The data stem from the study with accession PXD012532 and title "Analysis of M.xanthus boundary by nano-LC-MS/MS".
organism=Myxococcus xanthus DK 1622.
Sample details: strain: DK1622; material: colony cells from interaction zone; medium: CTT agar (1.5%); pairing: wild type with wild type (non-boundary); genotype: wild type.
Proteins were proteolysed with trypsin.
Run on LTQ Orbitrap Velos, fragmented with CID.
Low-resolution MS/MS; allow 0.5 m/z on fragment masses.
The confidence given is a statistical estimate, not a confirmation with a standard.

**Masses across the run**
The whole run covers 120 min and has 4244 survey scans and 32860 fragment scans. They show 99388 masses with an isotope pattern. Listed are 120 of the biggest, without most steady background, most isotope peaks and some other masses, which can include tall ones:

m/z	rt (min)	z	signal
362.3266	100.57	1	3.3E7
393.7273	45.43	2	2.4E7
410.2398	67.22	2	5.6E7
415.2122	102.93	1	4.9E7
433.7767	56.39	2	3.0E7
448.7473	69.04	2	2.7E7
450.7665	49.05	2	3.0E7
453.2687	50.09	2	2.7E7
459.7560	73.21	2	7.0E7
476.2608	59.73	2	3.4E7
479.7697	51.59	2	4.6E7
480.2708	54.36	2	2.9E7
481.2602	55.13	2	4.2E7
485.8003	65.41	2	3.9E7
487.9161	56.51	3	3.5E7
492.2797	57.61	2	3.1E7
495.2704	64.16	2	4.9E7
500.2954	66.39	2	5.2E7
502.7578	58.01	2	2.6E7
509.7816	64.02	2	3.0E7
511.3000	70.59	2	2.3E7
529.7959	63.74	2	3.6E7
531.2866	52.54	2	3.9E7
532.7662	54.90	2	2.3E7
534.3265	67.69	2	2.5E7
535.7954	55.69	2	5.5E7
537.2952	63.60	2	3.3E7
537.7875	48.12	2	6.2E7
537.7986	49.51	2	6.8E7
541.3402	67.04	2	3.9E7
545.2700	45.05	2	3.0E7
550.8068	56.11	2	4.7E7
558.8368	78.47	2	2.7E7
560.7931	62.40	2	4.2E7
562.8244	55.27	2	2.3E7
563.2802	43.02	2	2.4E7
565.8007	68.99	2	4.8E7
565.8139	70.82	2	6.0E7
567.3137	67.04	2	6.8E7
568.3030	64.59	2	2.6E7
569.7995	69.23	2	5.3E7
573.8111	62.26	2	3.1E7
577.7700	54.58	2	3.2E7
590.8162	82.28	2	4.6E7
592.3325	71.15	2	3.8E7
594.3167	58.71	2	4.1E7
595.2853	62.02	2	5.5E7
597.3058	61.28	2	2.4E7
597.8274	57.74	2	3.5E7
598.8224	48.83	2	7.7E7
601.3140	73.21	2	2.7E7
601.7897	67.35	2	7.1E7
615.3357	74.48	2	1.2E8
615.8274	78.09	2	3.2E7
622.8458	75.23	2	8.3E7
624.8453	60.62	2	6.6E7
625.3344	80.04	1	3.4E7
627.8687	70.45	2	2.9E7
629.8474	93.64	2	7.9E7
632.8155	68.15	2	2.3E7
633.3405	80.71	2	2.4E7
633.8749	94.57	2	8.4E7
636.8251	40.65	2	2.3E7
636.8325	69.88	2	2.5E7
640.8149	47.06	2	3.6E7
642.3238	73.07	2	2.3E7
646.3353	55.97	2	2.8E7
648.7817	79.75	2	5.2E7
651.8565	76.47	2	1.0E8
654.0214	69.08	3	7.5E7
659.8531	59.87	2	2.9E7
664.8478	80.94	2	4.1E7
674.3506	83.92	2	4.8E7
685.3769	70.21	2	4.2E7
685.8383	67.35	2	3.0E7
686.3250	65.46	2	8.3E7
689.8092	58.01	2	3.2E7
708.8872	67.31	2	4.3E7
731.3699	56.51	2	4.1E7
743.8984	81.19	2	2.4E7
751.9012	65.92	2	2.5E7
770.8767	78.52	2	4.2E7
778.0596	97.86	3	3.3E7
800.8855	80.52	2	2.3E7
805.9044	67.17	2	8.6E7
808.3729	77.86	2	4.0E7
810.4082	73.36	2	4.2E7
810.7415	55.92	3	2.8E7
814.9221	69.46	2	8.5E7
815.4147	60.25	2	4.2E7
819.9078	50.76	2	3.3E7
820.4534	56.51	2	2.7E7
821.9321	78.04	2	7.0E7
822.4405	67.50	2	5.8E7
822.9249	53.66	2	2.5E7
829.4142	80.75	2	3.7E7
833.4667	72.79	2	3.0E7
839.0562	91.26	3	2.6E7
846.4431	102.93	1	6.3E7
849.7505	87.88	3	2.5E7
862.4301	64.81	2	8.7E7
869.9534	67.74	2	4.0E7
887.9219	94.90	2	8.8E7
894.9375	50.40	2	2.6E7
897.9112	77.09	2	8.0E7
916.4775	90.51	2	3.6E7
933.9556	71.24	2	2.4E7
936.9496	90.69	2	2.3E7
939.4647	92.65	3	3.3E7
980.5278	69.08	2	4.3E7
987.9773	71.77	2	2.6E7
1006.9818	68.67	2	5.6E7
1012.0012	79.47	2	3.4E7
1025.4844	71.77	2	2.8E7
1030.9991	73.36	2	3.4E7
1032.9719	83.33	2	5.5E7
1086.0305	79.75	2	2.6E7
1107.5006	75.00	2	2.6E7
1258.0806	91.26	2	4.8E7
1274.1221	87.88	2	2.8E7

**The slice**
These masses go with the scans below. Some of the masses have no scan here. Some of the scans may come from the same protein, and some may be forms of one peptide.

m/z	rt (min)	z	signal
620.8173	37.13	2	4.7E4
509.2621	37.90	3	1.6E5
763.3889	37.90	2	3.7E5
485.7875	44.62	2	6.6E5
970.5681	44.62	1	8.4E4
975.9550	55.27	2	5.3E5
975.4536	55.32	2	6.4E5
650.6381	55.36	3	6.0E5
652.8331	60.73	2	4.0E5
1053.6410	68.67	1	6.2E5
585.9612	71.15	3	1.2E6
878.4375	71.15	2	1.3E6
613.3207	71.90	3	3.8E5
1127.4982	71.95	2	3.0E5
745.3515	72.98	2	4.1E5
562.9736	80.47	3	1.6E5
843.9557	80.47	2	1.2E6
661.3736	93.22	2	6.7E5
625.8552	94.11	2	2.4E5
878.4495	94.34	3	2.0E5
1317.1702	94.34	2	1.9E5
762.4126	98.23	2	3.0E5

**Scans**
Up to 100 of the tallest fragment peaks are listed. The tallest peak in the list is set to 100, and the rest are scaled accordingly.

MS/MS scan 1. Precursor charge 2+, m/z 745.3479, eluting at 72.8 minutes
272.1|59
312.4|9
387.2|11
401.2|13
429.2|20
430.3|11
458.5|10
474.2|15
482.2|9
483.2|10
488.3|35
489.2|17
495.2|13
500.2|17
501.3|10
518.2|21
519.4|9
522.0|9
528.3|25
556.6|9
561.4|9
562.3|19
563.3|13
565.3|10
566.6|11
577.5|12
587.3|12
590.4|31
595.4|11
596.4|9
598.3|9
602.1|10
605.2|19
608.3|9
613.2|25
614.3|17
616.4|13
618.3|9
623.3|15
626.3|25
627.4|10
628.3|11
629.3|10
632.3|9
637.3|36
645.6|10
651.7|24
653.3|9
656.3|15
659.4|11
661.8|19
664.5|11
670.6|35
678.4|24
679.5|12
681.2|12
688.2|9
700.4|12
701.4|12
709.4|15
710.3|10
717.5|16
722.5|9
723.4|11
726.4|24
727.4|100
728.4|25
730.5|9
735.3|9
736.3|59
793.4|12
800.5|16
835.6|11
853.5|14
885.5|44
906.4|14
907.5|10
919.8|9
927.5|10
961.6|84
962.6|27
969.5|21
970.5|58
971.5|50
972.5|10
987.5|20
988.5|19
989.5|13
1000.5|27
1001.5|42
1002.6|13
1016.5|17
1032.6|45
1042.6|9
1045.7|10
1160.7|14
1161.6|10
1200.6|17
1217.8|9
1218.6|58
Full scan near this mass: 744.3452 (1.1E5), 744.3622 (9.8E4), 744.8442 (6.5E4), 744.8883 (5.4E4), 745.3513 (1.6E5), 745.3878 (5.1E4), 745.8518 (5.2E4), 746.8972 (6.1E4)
Fragment matches:
m/z 272.1: y2 +PR
m/z 387.2: y3 +D
m/z 474.2: y4 +S
m/z 637.3: y5 +Y
m/z 885.5: y7 +FT
m/z 1032.6: y8 +F
m/z 1160.7: y9 +Q
m/z 853.5: b7
m/z 1016.5: b8 +Y
m/z 1218.6: b10 +SD
m/z 587.3: b5-H2O
m/z 736.3: p-H2O^2+
m/z 1161.6: y9 iso1
Putative peptide: LSEQFFTYSDPR (prob. 0.99)
From: Hydrolase, NUDIX family (MXAN_2568, Q1D986)

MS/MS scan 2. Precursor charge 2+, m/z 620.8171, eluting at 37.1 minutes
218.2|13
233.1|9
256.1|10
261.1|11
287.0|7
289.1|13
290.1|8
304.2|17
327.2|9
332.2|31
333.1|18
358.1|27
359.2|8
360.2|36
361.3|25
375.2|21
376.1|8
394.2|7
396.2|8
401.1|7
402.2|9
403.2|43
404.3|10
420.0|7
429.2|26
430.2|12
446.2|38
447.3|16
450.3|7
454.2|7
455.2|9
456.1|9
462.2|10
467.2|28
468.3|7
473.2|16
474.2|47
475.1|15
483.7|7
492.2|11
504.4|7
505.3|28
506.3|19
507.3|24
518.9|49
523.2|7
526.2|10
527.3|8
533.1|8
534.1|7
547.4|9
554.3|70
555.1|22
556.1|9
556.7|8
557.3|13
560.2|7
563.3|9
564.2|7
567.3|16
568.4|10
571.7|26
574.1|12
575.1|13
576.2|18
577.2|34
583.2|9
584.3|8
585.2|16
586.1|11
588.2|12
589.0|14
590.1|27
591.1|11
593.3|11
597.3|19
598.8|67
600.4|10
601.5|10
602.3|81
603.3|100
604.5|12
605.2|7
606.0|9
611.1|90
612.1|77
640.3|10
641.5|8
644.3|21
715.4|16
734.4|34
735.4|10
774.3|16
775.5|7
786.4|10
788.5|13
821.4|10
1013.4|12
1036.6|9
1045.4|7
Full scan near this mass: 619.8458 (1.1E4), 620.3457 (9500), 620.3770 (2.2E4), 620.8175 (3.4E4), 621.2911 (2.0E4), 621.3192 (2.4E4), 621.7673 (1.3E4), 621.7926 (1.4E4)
Fragment matches:
m/z 420.0: y5
m/z 507.3: y6 +S
m/z 774.3: y9 +PAV
m/z 1013.4: y12 +PAA
m/z 396.2: b4
m/z 467.2: b5 +A
m/z 734.4: b8 +PAV
m/z 821.4: b9 +S
m/z 1036.6: b12 +SGA
m/z 518.9: b12^2+
m/z 554.3: b13^2+ +A
m/z 450.3: b5-NH3
m/z 547.4: b6-NH3
m/z 468.3: b5 iso1
m/z 735.4: b8 iso1
m/z 775.5: y9 iso1
Putative peptide: ARPAAPAVSSGAAD (prob. 0.99)
From: Dihydrolipoamide acetyltransferase component of pyruvate dehydrogenase complex (MXAN_4217, Q1D4N1)

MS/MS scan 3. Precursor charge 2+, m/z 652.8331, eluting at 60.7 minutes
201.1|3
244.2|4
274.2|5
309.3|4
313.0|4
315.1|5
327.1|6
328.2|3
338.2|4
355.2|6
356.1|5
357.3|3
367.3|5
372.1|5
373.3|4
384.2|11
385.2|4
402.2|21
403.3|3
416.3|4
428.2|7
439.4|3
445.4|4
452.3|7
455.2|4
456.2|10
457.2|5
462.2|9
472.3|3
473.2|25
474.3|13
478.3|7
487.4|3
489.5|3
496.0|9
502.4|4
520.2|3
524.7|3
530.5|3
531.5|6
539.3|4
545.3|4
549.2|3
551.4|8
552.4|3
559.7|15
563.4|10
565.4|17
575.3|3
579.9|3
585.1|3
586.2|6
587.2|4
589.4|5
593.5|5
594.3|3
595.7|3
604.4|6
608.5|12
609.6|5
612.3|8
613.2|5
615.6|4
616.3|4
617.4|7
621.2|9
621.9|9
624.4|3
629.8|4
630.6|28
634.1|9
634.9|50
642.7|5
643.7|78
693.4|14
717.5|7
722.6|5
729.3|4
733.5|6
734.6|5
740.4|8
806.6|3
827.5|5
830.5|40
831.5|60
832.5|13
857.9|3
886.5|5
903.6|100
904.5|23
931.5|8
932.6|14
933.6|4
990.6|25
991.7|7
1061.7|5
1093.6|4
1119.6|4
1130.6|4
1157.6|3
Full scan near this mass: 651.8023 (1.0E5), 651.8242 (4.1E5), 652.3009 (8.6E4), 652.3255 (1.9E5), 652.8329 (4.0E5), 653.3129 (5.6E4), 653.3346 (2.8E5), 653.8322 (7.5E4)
Fragment matches:
m/z 274.2: y2 +VR
m/z 478.3: y4 +GF
m/z 565.4: y5 +S
m/z 693.4: y6 +Q
m/z 903.6: y8 +PL
m/z 990.6: y9 +S
m/z 496.0: y9^2+
m/z 1061.7: y10 +A
m/z 244.2: b3 +GGE
m/z 315.1: b4 +A
m/z 402.2: b5 +S
m/z 612.3: b7 +PL
m/z 740.4: b8 +Q
m/z 827.5: b9 +S
m/z 1130.6: b12 +GFV
m/z 384.2: b5-H2O
m/z 643.7: p-H2O^2+
m/z 904.5: y8 iso1
m/z 991.7: y9 iso1
Putative peptide: GGEASPLQSGFVR (prob. 0.99)
From: Di-haem cytochrome-c peroxidase (MXAN_0977, Q1DDN5)

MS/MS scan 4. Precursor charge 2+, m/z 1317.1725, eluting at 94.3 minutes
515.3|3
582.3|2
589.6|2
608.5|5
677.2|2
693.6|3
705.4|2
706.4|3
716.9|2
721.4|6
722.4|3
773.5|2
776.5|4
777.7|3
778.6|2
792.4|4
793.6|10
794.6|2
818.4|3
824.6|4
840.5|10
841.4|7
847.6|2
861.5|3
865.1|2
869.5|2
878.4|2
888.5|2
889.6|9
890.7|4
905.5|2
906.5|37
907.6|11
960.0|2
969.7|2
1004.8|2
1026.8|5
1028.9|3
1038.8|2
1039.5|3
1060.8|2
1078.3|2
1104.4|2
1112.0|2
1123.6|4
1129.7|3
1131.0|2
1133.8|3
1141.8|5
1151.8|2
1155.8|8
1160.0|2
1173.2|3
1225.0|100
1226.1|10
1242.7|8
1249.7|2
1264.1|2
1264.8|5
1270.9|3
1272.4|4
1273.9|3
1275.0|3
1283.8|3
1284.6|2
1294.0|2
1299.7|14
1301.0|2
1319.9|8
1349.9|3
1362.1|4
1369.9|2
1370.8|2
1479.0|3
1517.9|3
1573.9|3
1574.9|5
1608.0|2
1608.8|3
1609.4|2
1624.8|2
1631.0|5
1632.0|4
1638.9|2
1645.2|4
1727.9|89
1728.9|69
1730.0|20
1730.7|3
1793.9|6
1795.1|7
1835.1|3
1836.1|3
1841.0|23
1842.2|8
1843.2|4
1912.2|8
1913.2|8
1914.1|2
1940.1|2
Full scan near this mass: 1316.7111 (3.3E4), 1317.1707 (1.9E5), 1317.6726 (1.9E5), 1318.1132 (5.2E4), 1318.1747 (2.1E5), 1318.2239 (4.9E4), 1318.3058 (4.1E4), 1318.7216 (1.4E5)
Fragment matches:
m/z 515.3: y5
m/z 840.5: y8 +PLD
m/z 969.7: y9 +E
m/z 1026.8: y10 +G
m/z 1155.8: y11 +E
m/z 1270.9: y12 +D
m/z 1369.9: y13 +V
m/z 1573.9: y15 +GF
m/z 1631.0: y16 +G
m/z 1727.9: y17 +P
m/z 1841.0: y18 +L
m/z 1912.2: y19 +A
m/z 1078.3: y21^2+ +GW
m/z 1225.0: y24^2+ +PPV
m/z 793.6: b8
m/z 906.5: b9 +L
m/z 1264.8: b13
m/z 1479.0: b15 +VD
m/z 1608.0: b16 +E
m/z 1793.9: b18 +GE
m/z 705.4: b7-NH3
m/z 776.5: b8-NH3
m/z 888.5: b9-H2O
m/z 889.6: b9-NH3
m/z 794.6: b8 iso1
m/z 890.7: b9-NH3 iso1
m/z 907.6: b9 iso1
m/z 1370.8: y13 iso1
m/z 1632.0: y16 iso1
m/z 1728.9: y17 iso1
m/z 1795.1: b18 iso1
m/z 1842.2: y18 iso1
m/z 1913.2: y19 iso1
Putative peptide: ANPPVGWALPGGFVDEGEPLDVAAVR (prob. 0.99)
From: Hydrolase, NUDIX family (MXAN_2568, Q1D986)

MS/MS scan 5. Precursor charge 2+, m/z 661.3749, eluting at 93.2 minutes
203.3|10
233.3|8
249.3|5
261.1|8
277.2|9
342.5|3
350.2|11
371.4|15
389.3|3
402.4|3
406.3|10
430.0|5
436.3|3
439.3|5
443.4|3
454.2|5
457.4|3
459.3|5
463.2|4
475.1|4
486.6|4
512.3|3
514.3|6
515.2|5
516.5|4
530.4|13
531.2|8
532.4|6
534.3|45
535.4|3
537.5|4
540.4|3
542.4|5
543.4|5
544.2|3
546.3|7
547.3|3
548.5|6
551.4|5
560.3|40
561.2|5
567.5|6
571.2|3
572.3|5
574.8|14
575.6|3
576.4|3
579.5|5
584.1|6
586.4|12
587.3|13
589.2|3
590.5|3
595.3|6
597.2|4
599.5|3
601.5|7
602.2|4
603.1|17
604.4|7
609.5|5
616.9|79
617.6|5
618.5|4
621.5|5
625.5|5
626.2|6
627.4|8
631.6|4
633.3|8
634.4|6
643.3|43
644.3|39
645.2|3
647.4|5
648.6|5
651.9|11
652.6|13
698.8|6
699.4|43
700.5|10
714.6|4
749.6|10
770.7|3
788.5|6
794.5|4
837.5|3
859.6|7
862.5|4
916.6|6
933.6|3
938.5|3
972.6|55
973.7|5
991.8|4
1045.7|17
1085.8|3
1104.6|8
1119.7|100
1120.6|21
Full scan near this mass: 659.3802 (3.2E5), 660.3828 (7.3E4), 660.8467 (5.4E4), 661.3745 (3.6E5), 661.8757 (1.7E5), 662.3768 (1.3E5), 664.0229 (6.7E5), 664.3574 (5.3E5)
Fragment matches:
m/z 203.3: y2 +LA
m/z 350.2: y3 +F
m/z 788.5: y7
m/z 916.6: y8 +K
m/z 1045.7: y9 +E
m/z 277.2: b2 +YL
m/z 406.3: b3 +E
m/z 534.3: b4 +K
m/z 859.6: b7 +PDL
m/z 972.6: b8 +L
m/z 1119.7: b9 +F
m/z 560.3: b9^2+
m/z 616.9: b10^2+ +L
m/z 249.3: a2
m/z 652.6: p-H2O^2+
m/z 535.4: b4 iso1
m/z 973.7: b8 iso1
m/z 1120.6: b9 iso1
Putative peptide: YLEKPDLLFLA (prob. 0.99)
From: Dihydrolipoamide acetyltransferase component of pyruvate dehydrogenase complex (MXAN_4217, Q1D4N1)

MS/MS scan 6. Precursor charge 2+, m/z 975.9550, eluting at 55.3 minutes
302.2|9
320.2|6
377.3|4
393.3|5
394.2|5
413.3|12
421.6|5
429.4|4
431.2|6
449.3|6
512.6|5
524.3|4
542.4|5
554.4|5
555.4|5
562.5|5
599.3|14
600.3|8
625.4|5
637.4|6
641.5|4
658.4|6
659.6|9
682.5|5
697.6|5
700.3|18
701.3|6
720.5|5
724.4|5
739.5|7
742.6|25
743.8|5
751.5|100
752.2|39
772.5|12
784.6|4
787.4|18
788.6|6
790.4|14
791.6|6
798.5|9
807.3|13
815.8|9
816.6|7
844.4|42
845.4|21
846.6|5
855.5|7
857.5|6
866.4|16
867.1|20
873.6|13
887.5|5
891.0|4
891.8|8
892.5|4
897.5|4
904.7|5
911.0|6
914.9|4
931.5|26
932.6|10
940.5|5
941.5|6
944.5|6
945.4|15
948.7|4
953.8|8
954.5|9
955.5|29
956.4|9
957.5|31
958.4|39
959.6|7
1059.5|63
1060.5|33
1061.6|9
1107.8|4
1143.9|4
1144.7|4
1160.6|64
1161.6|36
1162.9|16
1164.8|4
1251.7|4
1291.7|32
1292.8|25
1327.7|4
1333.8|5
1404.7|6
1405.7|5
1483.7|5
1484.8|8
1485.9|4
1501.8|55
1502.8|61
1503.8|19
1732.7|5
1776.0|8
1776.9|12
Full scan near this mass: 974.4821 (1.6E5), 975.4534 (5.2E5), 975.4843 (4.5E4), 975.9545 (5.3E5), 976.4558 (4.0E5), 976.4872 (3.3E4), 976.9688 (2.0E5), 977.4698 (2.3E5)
Fragment matches:
m/z 413.3: y3 +THR
m/z 542.4: y4 +E
m/z 599.3: y5 +G
m/z 700.3: y6 +T
m/z 787.4: y7 +S
m/z 844.4: y8 +G
m/z 1059.5: y10 +SQ
m/z 1160.6: y11 +T
m/z 1291.7: y12 +M
m/z 1404.7: y13 +L
m/z 1501.8: y14 +P
m/z 751.5: y14^2+
m/z 815.8: y15^2+ +E
m/z 866.4: y16^2+ +T
m/z 320.2: b3 +AFT
m/z 449.3: b4 +E
m/z 790.4: b7 +PLM
m/z 524.3: y4-H2O
m/z 954.5: y9-H2O
m/z 955.5: y9-NH3
m/z 1483.7: y14-H2O
m/z 742.6: y14-H2O^2+
m/z 302.2: b3-H2O
m/z 431.2: b4-H2O
m/z 701.3: y6 iso1
m/z 788.6: y7 iso1
m/z 845.4: y8 iso1
m/z 956.4: y9-NH3 iso1
m/z 1060.5: y10 iso1
m/z 1161.6: y11 iso1
m/z 1292.8: y12 iso1
m/z 1405.7: y13 iso1
m/z 1502.8: y14 iso1
Putative peptide: AFTEPLMTSQGSTGETHR isolated at M+1 (prob. 0.98)
From: Di-haem cytochrome-c peroxidase (MXAN_0977, Q1DDN5)

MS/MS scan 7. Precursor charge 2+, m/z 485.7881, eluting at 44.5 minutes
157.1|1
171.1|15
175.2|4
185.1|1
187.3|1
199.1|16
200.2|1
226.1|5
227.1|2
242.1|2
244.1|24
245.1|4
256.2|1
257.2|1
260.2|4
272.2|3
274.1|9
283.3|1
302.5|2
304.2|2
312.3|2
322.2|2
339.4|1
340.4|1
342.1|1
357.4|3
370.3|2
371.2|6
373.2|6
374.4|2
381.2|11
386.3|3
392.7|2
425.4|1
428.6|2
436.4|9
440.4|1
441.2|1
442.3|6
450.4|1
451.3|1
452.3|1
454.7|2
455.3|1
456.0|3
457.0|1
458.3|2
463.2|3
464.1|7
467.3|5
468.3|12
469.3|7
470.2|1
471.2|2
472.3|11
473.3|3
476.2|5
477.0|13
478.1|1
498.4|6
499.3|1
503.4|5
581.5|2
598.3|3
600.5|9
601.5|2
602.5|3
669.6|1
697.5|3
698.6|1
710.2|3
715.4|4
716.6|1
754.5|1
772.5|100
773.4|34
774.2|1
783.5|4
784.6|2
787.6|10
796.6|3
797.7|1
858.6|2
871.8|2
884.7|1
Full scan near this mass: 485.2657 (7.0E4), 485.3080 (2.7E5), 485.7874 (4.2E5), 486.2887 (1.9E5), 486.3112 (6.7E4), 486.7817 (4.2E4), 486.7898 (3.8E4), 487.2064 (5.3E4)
Fragment matches:
m/z 175.2: y1 +R
m/z 274.1: y2 +V
m/z 373.2: y3 +V
m/z 472.3: y4 +V
m/z 600.5: y5 +Q
m/z 715.4: y6 +D
m/z 772.5: y7 +G
m/z 436.4: y8^2+ +V
m/z 199.1: b2 +VV
m/z 371.2: b4 +GD
m/z 598.3: b6 +QV
m/z 171.1: a2
m/z 471.2: a5
m/z 477.0: p-H2O^2+
m/z 374.4: y3 iso1
m/z 473.3: y4 iso1
m/z 601.5: y5 iso1
m/z 716.6: y6 iso1
m/z 773.4: y7 iso1
Putative peptide: VVGDQVVVR (prob. 0.99)
From: Dihydrolipoamide acetyltransferase component of pyruvate dehydrogenase complex (MXAN_4217, Q1D4N1)

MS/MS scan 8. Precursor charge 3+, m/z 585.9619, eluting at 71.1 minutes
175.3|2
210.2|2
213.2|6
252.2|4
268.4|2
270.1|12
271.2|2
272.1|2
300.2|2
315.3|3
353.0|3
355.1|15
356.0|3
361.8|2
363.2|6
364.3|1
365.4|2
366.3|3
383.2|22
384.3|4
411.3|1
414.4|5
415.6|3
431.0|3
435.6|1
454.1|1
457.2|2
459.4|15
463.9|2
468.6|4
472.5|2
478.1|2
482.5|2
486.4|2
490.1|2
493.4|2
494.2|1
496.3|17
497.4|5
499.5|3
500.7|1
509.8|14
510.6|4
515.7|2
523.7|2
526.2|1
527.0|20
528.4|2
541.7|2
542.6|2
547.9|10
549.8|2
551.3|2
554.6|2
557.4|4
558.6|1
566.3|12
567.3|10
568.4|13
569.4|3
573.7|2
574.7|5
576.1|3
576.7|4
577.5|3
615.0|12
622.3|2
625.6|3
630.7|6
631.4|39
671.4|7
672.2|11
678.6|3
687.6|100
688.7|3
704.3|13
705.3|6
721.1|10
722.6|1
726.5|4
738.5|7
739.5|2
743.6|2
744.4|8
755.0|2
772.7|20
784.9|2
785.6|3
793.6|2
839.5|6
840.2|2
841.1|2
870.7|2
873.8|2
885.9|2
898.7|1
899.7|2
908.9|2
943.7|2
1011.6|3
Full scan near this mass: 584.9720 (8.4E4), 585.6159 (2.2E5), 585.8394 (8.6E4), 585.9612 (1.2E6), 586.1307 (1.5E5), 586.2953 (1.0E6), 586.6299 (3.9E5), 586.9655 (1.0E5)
Fragment matches:
m/z 363.2: y3 +MGR
m/z 704.3: y6 +PED
m/z 459.4: y8^2+ +GR
m/z 509.8: y9^2+ +T
m/z 687.6: y12^2+ +IEL
m/z 772.7: y14^2+ +GL
m/z 547.9: y15^3+ +P
m/z 213.2: b2 +DP
m/z 270.1: b3 +G
m/z 383.2: b4 +L
m/z 496.3: b5 +I
m/z 738.5: b7 +EL
m/z 839.5: b8 +T
m/z 527.0: b10^2+ +GR
m/z 252.2: b3-H2O
m/z 355.1: a4
m/z 566.3: y10^2+ or b11-H2O^2+
m/z 364.3: y3 iso1
m/z 384.3: b4 iso1
m/z 497.4: b5 iso1
m/z 705.3: y6 iso1
m/z 739.5: b7 iso1
Putative peptide: DPGLIELTGRPEDMGR (prob. 0.99)
From: Di-haem cytochrome-c peroxidase (MXAN_0977, Q1DDN5)

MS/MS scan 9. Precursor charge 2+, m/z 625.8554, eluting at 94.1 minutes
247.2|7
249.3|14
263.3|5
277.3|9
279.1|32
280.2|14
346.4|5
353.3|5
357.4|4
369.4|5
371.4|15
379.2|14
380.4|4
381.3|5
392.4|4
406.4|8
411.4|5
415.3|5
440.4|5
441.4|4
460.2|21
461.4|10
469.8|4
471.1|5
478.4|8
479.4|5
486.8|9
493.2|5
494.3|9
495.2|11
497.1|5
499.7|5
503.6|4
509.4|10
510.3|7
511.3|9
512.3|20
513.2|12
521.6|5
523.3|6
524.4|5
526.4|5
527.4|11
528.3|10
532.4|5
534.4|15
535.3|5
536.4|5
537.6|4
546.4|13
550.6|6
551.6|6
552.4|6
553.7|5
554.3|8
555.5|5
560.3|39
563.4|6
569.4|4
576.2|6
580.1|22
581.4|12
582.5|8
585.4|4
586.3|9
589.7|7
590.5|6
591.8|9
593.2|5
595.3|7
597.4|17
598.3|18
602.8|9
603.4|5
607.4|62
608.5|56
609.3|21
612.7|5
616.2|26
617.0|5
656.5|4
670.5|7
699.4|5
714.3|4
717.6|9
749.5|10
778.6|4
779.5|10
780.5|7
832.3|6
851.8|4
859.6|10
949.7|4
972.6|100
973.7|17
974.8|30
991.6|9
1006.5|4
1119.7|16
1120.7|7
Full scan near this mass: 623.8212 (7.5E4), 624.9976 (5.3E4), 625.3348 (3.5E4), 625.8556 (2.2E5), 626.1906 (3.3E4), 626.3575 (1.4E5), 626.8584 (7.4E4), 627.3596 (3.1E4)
Against scan 5, this peptide measures about 71.04 Da lighter. The peaks in common include scan 5's b2, b3, b4, b7, b8, b9 and b9^2+. Shifted by that mass: that scan's y3 to 279.1 (y2 here), y7 to 717.6 (y6 here), y9 to 974.8 (y8 here).
Fragment matches:
m/z 279.1: y2 +FL
m/z 392.4: y3 +L
m/z 717.6: y6 +PDL
m/z 974.8: y8 +EK
m/z 277.3: b2 +YL
m/z 406.4: b3 +E
m/z 534.4: b4 +K
m/z 859.6: b7 +PDL
m/z 972.6: b8 +L
m/z 1119.7: b9 +F
m/z 560.3: b9^2+
m/z 699.4: y6-H2O
m/z 249.3: a2
m/z 535.3: b4 iso1
m/z 973.7: b8 iso1
m/z 1120.7: b9 iso1
Putative peptide: YLEKPDLLFL (prob. 0.98)
From: Dihydrolipoamide acetyltransferase component of pyruvate dehydrogenase complex (MXAN_4217, Q1D4N1)

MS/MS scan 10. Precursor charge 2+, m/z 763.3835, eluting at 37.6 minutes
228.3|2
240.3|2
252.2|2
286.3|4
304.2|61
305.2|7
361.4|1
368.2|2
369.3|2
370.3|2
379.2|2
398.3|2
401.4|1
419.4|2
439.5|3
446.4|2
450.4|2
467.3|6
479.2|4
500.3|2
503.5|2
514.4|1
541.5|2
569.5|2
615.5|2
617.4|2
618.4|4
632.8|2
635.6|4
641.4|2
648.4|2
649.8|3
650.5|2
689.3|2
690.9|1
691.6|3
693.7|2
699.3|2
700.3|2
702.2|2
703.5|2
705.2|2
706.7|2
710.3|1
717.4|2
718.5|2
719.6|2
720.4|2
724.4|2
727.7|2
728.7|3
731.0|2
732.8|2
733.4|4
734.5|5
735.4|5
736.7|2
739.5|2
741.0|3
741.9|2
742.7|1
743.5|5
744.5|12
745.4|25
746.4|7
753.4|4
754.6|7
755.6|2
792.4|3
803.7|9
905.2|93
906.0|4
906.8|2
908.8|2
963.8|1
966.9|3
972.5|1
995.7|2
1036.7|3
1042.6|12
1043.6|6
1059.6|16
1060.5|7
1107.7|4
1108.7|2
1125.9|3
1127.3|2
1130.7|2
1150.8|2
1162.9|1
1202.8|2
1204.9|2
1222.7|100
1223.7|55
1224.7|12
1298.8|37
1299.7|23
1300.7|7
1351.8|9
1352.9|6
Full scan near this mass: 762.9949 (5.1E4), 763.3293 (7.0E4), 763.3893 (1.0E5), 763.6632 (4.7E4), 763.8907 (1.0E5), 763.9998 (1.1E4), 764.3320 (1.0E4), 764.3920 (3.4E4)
Against scan 2, this peptide measures about 285.13 Da heavier. Recurring here: that scan's b5, b8 and b12. Moved by the same mass: that scan's y6 to 792.4 (y8 here), y9 to 1059.6 (y11 here), y12 to 1298.8 (y14 here).
Fragment matches:
m/z 304.2: y2 +ER
m/z 792.4: y8
m/z 1059.6: y11 +PAV
m/z 1298.8: y14 +PAA
m/z 467.3: b5
m/z 635.6: b7 +PA
m/z 734.5: b8 +V
m/z 1036.7: b12
m/z 1107.7: b13 +A
m/z 1222.7: b14 +D
m/z 1351.8: b15 +E
m/z 286.3: y2-H2O
m/z 1042.6: y11-NH3
m/z 379.2: b4-NH3
m/z 617.4: b7-H2O
m/z 803.7: b9-H2O
m/z 439.5: a5
m/z 754.6: p-H2O^2+
m/z 1043.6: y11-NH3 iso1
m/z 1060.5: y11 iso1
m/z 1108.7: b13 iso1
m/z 1223.7: b14 iso1
m/z 1299.7: y14 iso1
m/z 1352.9: b15 iso1
Putative peptide: ARPAAPAVSSGAADER (prob. 0.90)
From: Dihydrolipoamide acetyltransferase component of pyruvate dehydrogenase complex (MXAN_4217, Q1D4N1)

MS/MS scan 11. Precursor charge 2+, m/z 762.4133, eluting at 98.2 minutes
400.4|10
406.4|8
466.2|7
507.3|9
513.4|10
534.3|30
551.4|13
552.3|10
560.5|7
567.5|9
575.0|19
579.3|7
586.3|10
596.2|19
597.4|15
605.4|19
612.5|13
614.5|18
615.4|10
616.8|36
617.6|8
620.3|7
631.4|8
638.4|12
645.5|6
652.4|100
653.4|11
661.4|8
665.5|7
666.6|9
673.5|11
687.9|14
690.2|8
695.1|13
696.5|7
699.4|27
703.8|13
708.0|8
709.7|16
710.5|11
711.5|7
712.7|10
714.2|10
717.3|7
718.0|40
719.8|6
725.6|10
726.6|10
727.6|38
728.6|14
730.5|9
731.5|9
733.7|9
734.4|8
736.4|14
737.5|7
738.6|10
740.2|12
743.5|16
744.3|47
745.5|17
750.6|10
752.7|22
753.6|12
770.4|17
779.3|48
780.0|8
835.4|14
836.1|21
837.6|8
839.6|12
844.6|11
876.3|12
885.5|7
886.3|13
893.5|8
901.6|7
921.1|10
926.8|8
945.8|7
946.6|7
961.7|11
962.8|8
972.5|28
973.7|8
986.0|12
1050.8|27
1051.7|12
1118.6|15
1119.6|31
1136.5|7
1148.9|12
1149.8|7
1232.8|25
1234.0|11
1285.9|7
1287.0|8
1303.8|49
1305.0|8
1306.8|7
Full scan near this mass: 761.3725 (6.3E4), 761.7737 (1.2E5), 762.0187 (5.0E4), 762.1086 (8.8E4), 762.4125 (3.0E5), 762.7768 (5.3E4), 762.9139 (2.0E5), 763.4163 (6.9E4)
Against scan 5, this peptide measures about 202.08 Da heavier. The peaks in common include that scan's b4, b8, b9 and b10^2+. Shifted by that mass: scan 5's y3 to 552.3 (y5 here), y8 to 1118.6 (y10 here).
Fragment matches:
m/z 552.3: y5
m/z 893.5: y8 +DLL
m/z 1118.6: y10 +KP
m/z 534.3: b4
m/z 631.4: b5 +P
m/z 972.5: b8 +DLL
m/z 1119.6: b9 +F
m/z 1232.8: b10 +L
m/z 616.8: b10^2+
m/z 1303.8: b11 +A
m/z 652.4: b11^2+
m/z 718.0: b12^2+ +M
m/z 1285.9: b11-H2O
m/z 973.7: b8 iso1
m/z 1234.0: b10 iso1
m/z 1305.0: b11 iso1
Putative peptide: YLEKPDLLFLAMA (prob. 0.98)
From: Dihydrolipoamide acetyltransferase component of pyruvate dehydrogenase complex (MXAN_4217, Q1D4N1)

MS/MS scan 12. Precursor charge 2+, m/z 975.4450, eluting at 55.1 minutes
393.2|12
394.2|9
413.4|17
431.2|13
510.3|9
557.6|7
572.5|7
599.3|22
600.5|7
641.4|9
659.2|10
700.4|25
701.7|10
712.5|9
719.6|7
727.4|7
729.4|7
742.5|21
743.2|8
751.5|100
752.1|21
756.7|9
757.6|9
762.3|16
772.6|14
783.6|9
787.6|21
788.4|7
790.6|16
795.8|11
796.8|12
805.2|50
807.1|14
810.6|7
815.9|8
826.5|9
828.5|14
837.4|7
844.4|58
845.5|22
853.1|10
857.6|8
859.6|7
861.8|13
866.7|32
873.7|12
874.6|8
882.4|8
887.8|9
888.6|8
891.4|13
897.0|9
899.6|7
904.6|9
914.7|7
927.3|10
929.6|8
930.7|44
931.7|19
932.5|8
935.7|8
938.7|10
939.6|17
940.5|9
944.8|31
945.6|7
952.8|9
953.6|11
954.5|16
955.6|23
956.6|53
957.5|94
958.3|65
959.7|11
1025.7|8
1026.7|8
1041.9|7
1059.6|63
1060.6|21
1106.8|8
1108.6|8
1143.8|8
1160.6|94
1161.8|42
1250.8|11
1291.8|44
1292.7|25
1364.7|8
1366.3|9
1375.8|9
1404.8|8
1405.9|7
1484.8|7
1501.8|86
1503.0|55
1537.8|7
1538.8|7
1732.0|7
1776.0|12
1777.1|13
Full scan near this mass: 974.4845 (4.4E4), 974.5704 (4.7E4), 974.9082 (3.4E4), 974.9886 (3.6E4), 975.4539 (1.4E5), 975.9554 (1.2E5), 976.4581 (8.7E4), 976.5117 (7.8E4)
Fragment matches:
m/z 413.4: y3 +THR
m/z 599.3: y5 +GE
m/z 700.4: y6 +T
m/z 787.6: y7 +S
m/z 844.4: y8 +G
m/z 1059.6: y10 +SQ
m/z 1160.6: y11 +T
m/z 1291.8: y12 +M
m/z 1404.8: y13 +L
m/z 1501.8: y14 +P
m/z 751.5: y14^2+
m/z 815.9: y15^2+ +E
m/z 1732.0: y16 +T
m/z 866.7: y16^2+
m/z 790.6: b7
m/z 891.4: b8 +T
m/z 1106.8: b10 +SQ
m/z 1250.8: b12 +GS
m/z 1537.8: b15 +TGE
m/z 826.5: y8-H2O
m/z 954.5: y9-H2O
m/z 1484.8: y14-NH3
m/z 431.2: b4-H2O
m/z 641.4: b6-H2O
m/z 600.5: y5 iso1
m/z 788.4: y7 iso1
m/z 845.5: y8 iso1
m/z 1060.6: y10 iso1
m/z 1292.7: y12 iso1
m/z 1405.9: y13 iso1
m/z 1503.0: y14 iso1
m/z 1538.8: b15 iso1
Putative peptide: AFTEPLMTSQGSTGETHR (prob. 0.90)
From: Di-haem cytochrome-c peroxidase (MXAN_0977, Q1DDN5)

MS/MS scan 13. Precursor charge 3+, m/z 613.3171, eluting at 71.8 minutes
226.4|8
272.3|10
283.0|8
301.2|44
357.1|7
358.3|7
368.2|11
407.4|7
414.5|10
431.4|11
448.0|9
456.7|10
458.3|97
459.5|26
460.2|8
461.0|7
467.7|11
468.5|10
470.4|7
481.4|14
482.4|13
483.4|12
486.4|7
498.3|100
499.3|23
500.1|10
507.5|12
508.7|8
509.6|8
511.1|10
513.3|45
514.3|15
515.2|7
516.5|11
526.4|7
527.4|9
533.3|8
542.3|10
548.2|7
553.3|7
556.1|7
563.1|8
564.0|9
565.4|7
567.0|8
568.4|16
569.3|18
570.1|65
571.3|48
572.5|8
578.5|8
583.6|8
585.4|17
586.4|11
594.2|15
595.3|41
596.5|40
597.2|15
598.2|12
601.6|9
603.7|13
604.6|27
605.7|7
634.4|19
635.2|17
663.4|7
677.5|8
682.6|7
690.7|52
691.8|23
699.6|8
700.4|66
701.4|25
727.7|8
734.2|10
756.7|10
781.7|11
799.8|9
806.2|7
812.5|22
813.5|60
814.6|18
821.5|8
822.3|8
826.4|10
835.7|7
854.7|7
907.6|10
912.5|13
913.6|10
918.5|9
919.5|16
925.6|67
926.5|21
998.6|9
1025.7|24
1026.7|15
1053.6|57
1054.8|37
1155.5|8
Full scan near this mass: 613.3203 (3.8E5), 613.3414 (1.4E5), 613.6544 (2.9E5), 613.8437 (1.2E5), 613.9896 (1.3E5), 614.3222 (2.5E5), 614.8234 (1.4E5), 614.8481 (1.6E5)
Fragment matches:
m/z 458.3: y4
m/z 571.3: y5 +L
m/z 700.4: y6 +E
m/z 813.5: y7 +I
m/z 407.4: y7^2+
m/z 601.6: y10^2+ +DC(cam)I
m/z 912.5: b8
m/z 456.7: b8^2+
m/z 513.3: b9^2+ +I
m/z 570.1: b10^2+ +I
m/z 634.4: b11^2+ +E
m/z 690.7: b12^2+ +L
m/z 553.3: y5-H2O
m/z 459.5: y4 iso1
m/z 814.6: y7 iso1
Putative peptide: NPKPTVDC(cam)IIELPGER (prob. 0.85)
From: Hydrolase, NUDIX family (MXAN_2568, Q1D986)

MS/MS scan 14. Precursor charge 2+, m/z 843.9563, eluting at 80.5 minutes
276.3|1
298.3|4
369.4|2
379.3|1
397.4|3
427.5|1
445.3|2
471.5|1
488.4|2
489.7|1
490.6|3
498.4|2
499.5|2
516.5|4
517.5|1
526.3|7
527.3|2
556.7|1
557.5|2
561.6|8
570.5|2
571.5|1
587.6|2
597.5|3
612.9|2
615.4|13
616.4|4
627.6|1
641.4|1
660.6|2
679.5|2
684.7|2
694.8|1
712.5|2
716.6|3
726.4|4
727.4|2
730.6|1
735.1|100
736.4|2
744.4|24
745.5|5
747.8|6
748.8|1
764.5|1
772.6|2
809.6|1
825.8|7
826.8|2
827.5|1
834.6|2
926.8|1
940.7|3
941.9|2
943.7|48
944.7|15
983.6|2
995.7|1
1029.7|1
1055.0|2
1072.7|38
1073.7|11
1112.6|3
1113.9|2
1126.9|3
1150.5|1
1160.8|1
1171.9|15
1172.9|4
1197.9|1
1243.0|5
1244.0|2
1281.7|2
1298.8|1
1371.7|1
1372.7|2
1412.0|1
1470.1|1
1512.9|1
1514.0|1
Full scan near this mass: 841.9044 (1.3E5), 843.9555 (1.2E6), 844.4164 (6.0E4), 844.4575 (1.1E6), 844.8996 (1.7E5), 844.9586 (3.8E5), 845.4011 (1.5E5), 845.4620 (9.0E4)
Fragment matches:
m/z 490.6: y4
m/z 561.6: y5 +A
m/z 747.8: y7 +SV
m/z 943.7: y9 +PV
m/z 1072.7: y10 +E
m/z 1171.9: y11 +V
m/z 1243.0: y12 +A
m/z 735.1: y14^2+ +PE
m/z 516.5: b5
m/z 615.4: b6 +V
m/z 744.4: b7 +E
m/z 940.7: b9 +PV
m/z 1126.9: b11 +SV
m/z 298.3: b3-H2O
m/z 498.4: b5-H2O
m/z 597.5: b6-H2O
m/z 716.6: a7
m/z 517.5: b5 iso1
m/z 616.4: b6 iso1
m/z 745.5: b7 iso1
m/z 748.8: y7 iso1
m/z 944.7: y9 iso1
m/z 1073.7: y10 iso1
m/z 1172.9: y11 iso1
m/z 1244.0: y12 iso1
Putative peptide: AFPEAVEPVSVATLTR (prob. 0.99)
From: Di-haem cytochrome-c peroxidase (MXAN_0977, Q1DDN5)

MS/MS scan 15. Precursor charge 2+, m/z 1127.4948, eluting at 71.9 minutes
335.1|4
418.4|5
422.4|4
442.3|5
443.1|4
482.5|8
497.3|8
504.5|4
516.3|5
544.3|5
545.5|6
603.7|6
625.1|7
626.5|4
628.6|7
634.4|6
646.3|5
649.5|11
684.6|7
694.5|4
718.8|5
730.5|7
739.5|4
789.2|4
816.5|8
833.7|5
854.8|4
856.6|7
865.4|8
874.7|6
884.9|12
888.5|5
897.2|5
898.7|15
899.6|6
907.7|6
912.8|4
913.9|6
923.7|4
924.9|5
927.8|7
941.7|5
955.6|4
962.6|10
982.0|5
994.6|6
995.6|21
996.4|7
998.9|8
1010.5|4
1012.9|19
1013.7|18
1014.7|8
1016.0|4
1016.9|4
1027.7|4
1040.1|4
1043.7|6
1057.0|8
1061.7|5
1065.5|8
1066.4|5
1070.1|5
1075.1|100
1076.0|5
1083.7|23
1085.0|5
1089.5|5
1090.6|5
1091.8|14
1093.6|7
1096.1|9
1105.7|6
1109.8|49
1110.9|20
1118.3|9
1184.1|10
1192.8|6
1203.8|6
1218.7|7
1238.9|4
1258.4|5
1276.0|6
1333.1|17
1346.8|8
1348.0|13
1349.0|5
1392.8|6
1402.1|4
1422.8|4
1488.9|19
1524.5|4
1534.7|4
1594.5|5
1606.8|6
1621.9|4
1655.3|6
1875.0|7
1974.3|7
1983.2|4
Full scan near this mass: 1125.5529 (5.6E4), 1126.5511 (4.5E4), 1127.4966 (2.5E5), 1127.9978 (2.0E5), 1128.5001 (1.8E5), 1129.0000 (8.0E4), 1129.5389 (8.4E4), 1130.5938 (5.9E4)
Fragment matches: no ion series assigned
Putative peptide: no reliable match

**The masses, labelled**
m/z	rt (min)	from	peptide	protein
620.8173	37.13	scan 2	ARPAAPAVSSGAAD	Dihydrolipoamide acetyltransferase component of pyruvate dehydrogenase complex (Q1D4N1)
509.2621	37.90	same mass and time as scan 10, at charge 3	ARPAAPAVSSGAADER	Dihydrolipoamide acetyltransferase component of pyruvate dehydrogenase complex (Q1D4N1)
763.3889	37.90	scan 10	ARPAAPAVSSGAADER	Dihydrolipoamide acetyltransferase component of pyruvate dehydrogenase complex (Q1D4N1)
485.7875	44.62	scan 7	VVGDQVVVR	Dihydrolipoamide acetyltransferase component of pyruvate dehydrogenase complex (Q1D4N1)
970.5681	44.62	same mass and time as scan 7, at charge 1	VVGDQVVVR	Dihydrolipoamide acetyltransferase component of pyruvate dehydrogenase complex (Q1D4N1)
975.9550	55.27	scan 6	AFTEPLMTSQGSTGETHR isolated at M+1	Di-haem cytochrome-c peroxidase (Q1DDN5)
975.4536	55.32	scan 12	AFTEPLMTSQGSTGETHR	Di-haem cytochrome-c peroxidase (Q1DDN5)
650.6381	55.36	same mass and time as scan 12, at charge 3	AFTEPLMTSQGSTGETHR	Di-haem cytochrome-c peroxidase (Q1DDN5)
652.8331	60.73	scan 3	GGEASPLQSGFVR	Di-haem cytochrome-c peroxidase (Q1DDN5)
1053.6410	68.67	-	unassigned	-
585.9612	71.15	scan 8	DPGLIELTGRPEDMGR	Di-haem cytochrome-c peroxidase (Q1DDN5)
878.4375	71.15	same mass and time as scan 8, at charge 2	DPGLIELTGRPEDMGR	Di-haem cytochrome-c peroxidase (Q1DDN5)
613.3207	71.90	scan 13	NPKPTVDC(cam)IIELPGER	Hydrolase, NUDIX family (Q1D986)
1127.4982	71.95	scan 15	unassigned	-
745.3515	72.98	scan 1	LSEQFFTYSDPR	Hydrolase, NUDIX family (Q1D986)
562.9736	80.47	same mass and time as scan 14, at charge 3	AFPEAVEPVSVATLTR	Di-haem cytochrome-c peroxidase (Q1DDN5)
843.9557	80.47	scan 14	AFPEAVEPVSVATLTR	Di-haem cytochrome-c peroxidase (Q1DDN5)
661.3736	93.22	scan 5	YLEKPDLLFLA	Dihydrolipoamide acetyltransferase component of pyruvate dehydrogenase complex (Q1D4N1)
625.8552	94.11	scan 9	YLEKPDLLFL	Dihydrolipoamide acetyltransferase component of pyruvate dehydrogenase complex (Q1D4N1)
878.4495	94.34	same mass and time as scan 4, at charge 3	ANPPVGWALPGGFVDEGEPLDVAAVR	Hydrolase, NUDIX family (Q1D986)
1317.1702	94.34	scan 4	ANPPVGWALPGGFVDEGEPLDVAAVR	Hydrolase, NUDIX family (Q1D986)
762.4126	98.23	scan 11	YLEKPDLLFLAMA	Dihydrolipoamide acetyltransferase component of pyruvate dehydrogenase complex (Q1D4N1)

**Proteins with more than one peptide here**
- Scans 1, 4 and 13: 3 peptides of Hydrolase, NUDIX family (MXAN_2568, Q1D986). These scans cover residues 6-21, 28-53 and 65-76 of its 140 residues.
- Scans 2, 5, 7, 9, 10 and 11: 6 peptides of Dihydrolipoamide acetyltransferase component of pyruvate dehydrogenase complex (MXAN_4217, Q1D4N1). These scans cover residues 170-185, 367-375 and 404-416 of its 416 residues.
- Scans 3, 6, 8, 12 and 14: 4 peptides of Di-haem cytochrome-c peroxidase (MXAN_0977, Q1DDN5). These scans cover residues 85-102, 169-184, 273-288 and 330-342 of its 379 residues.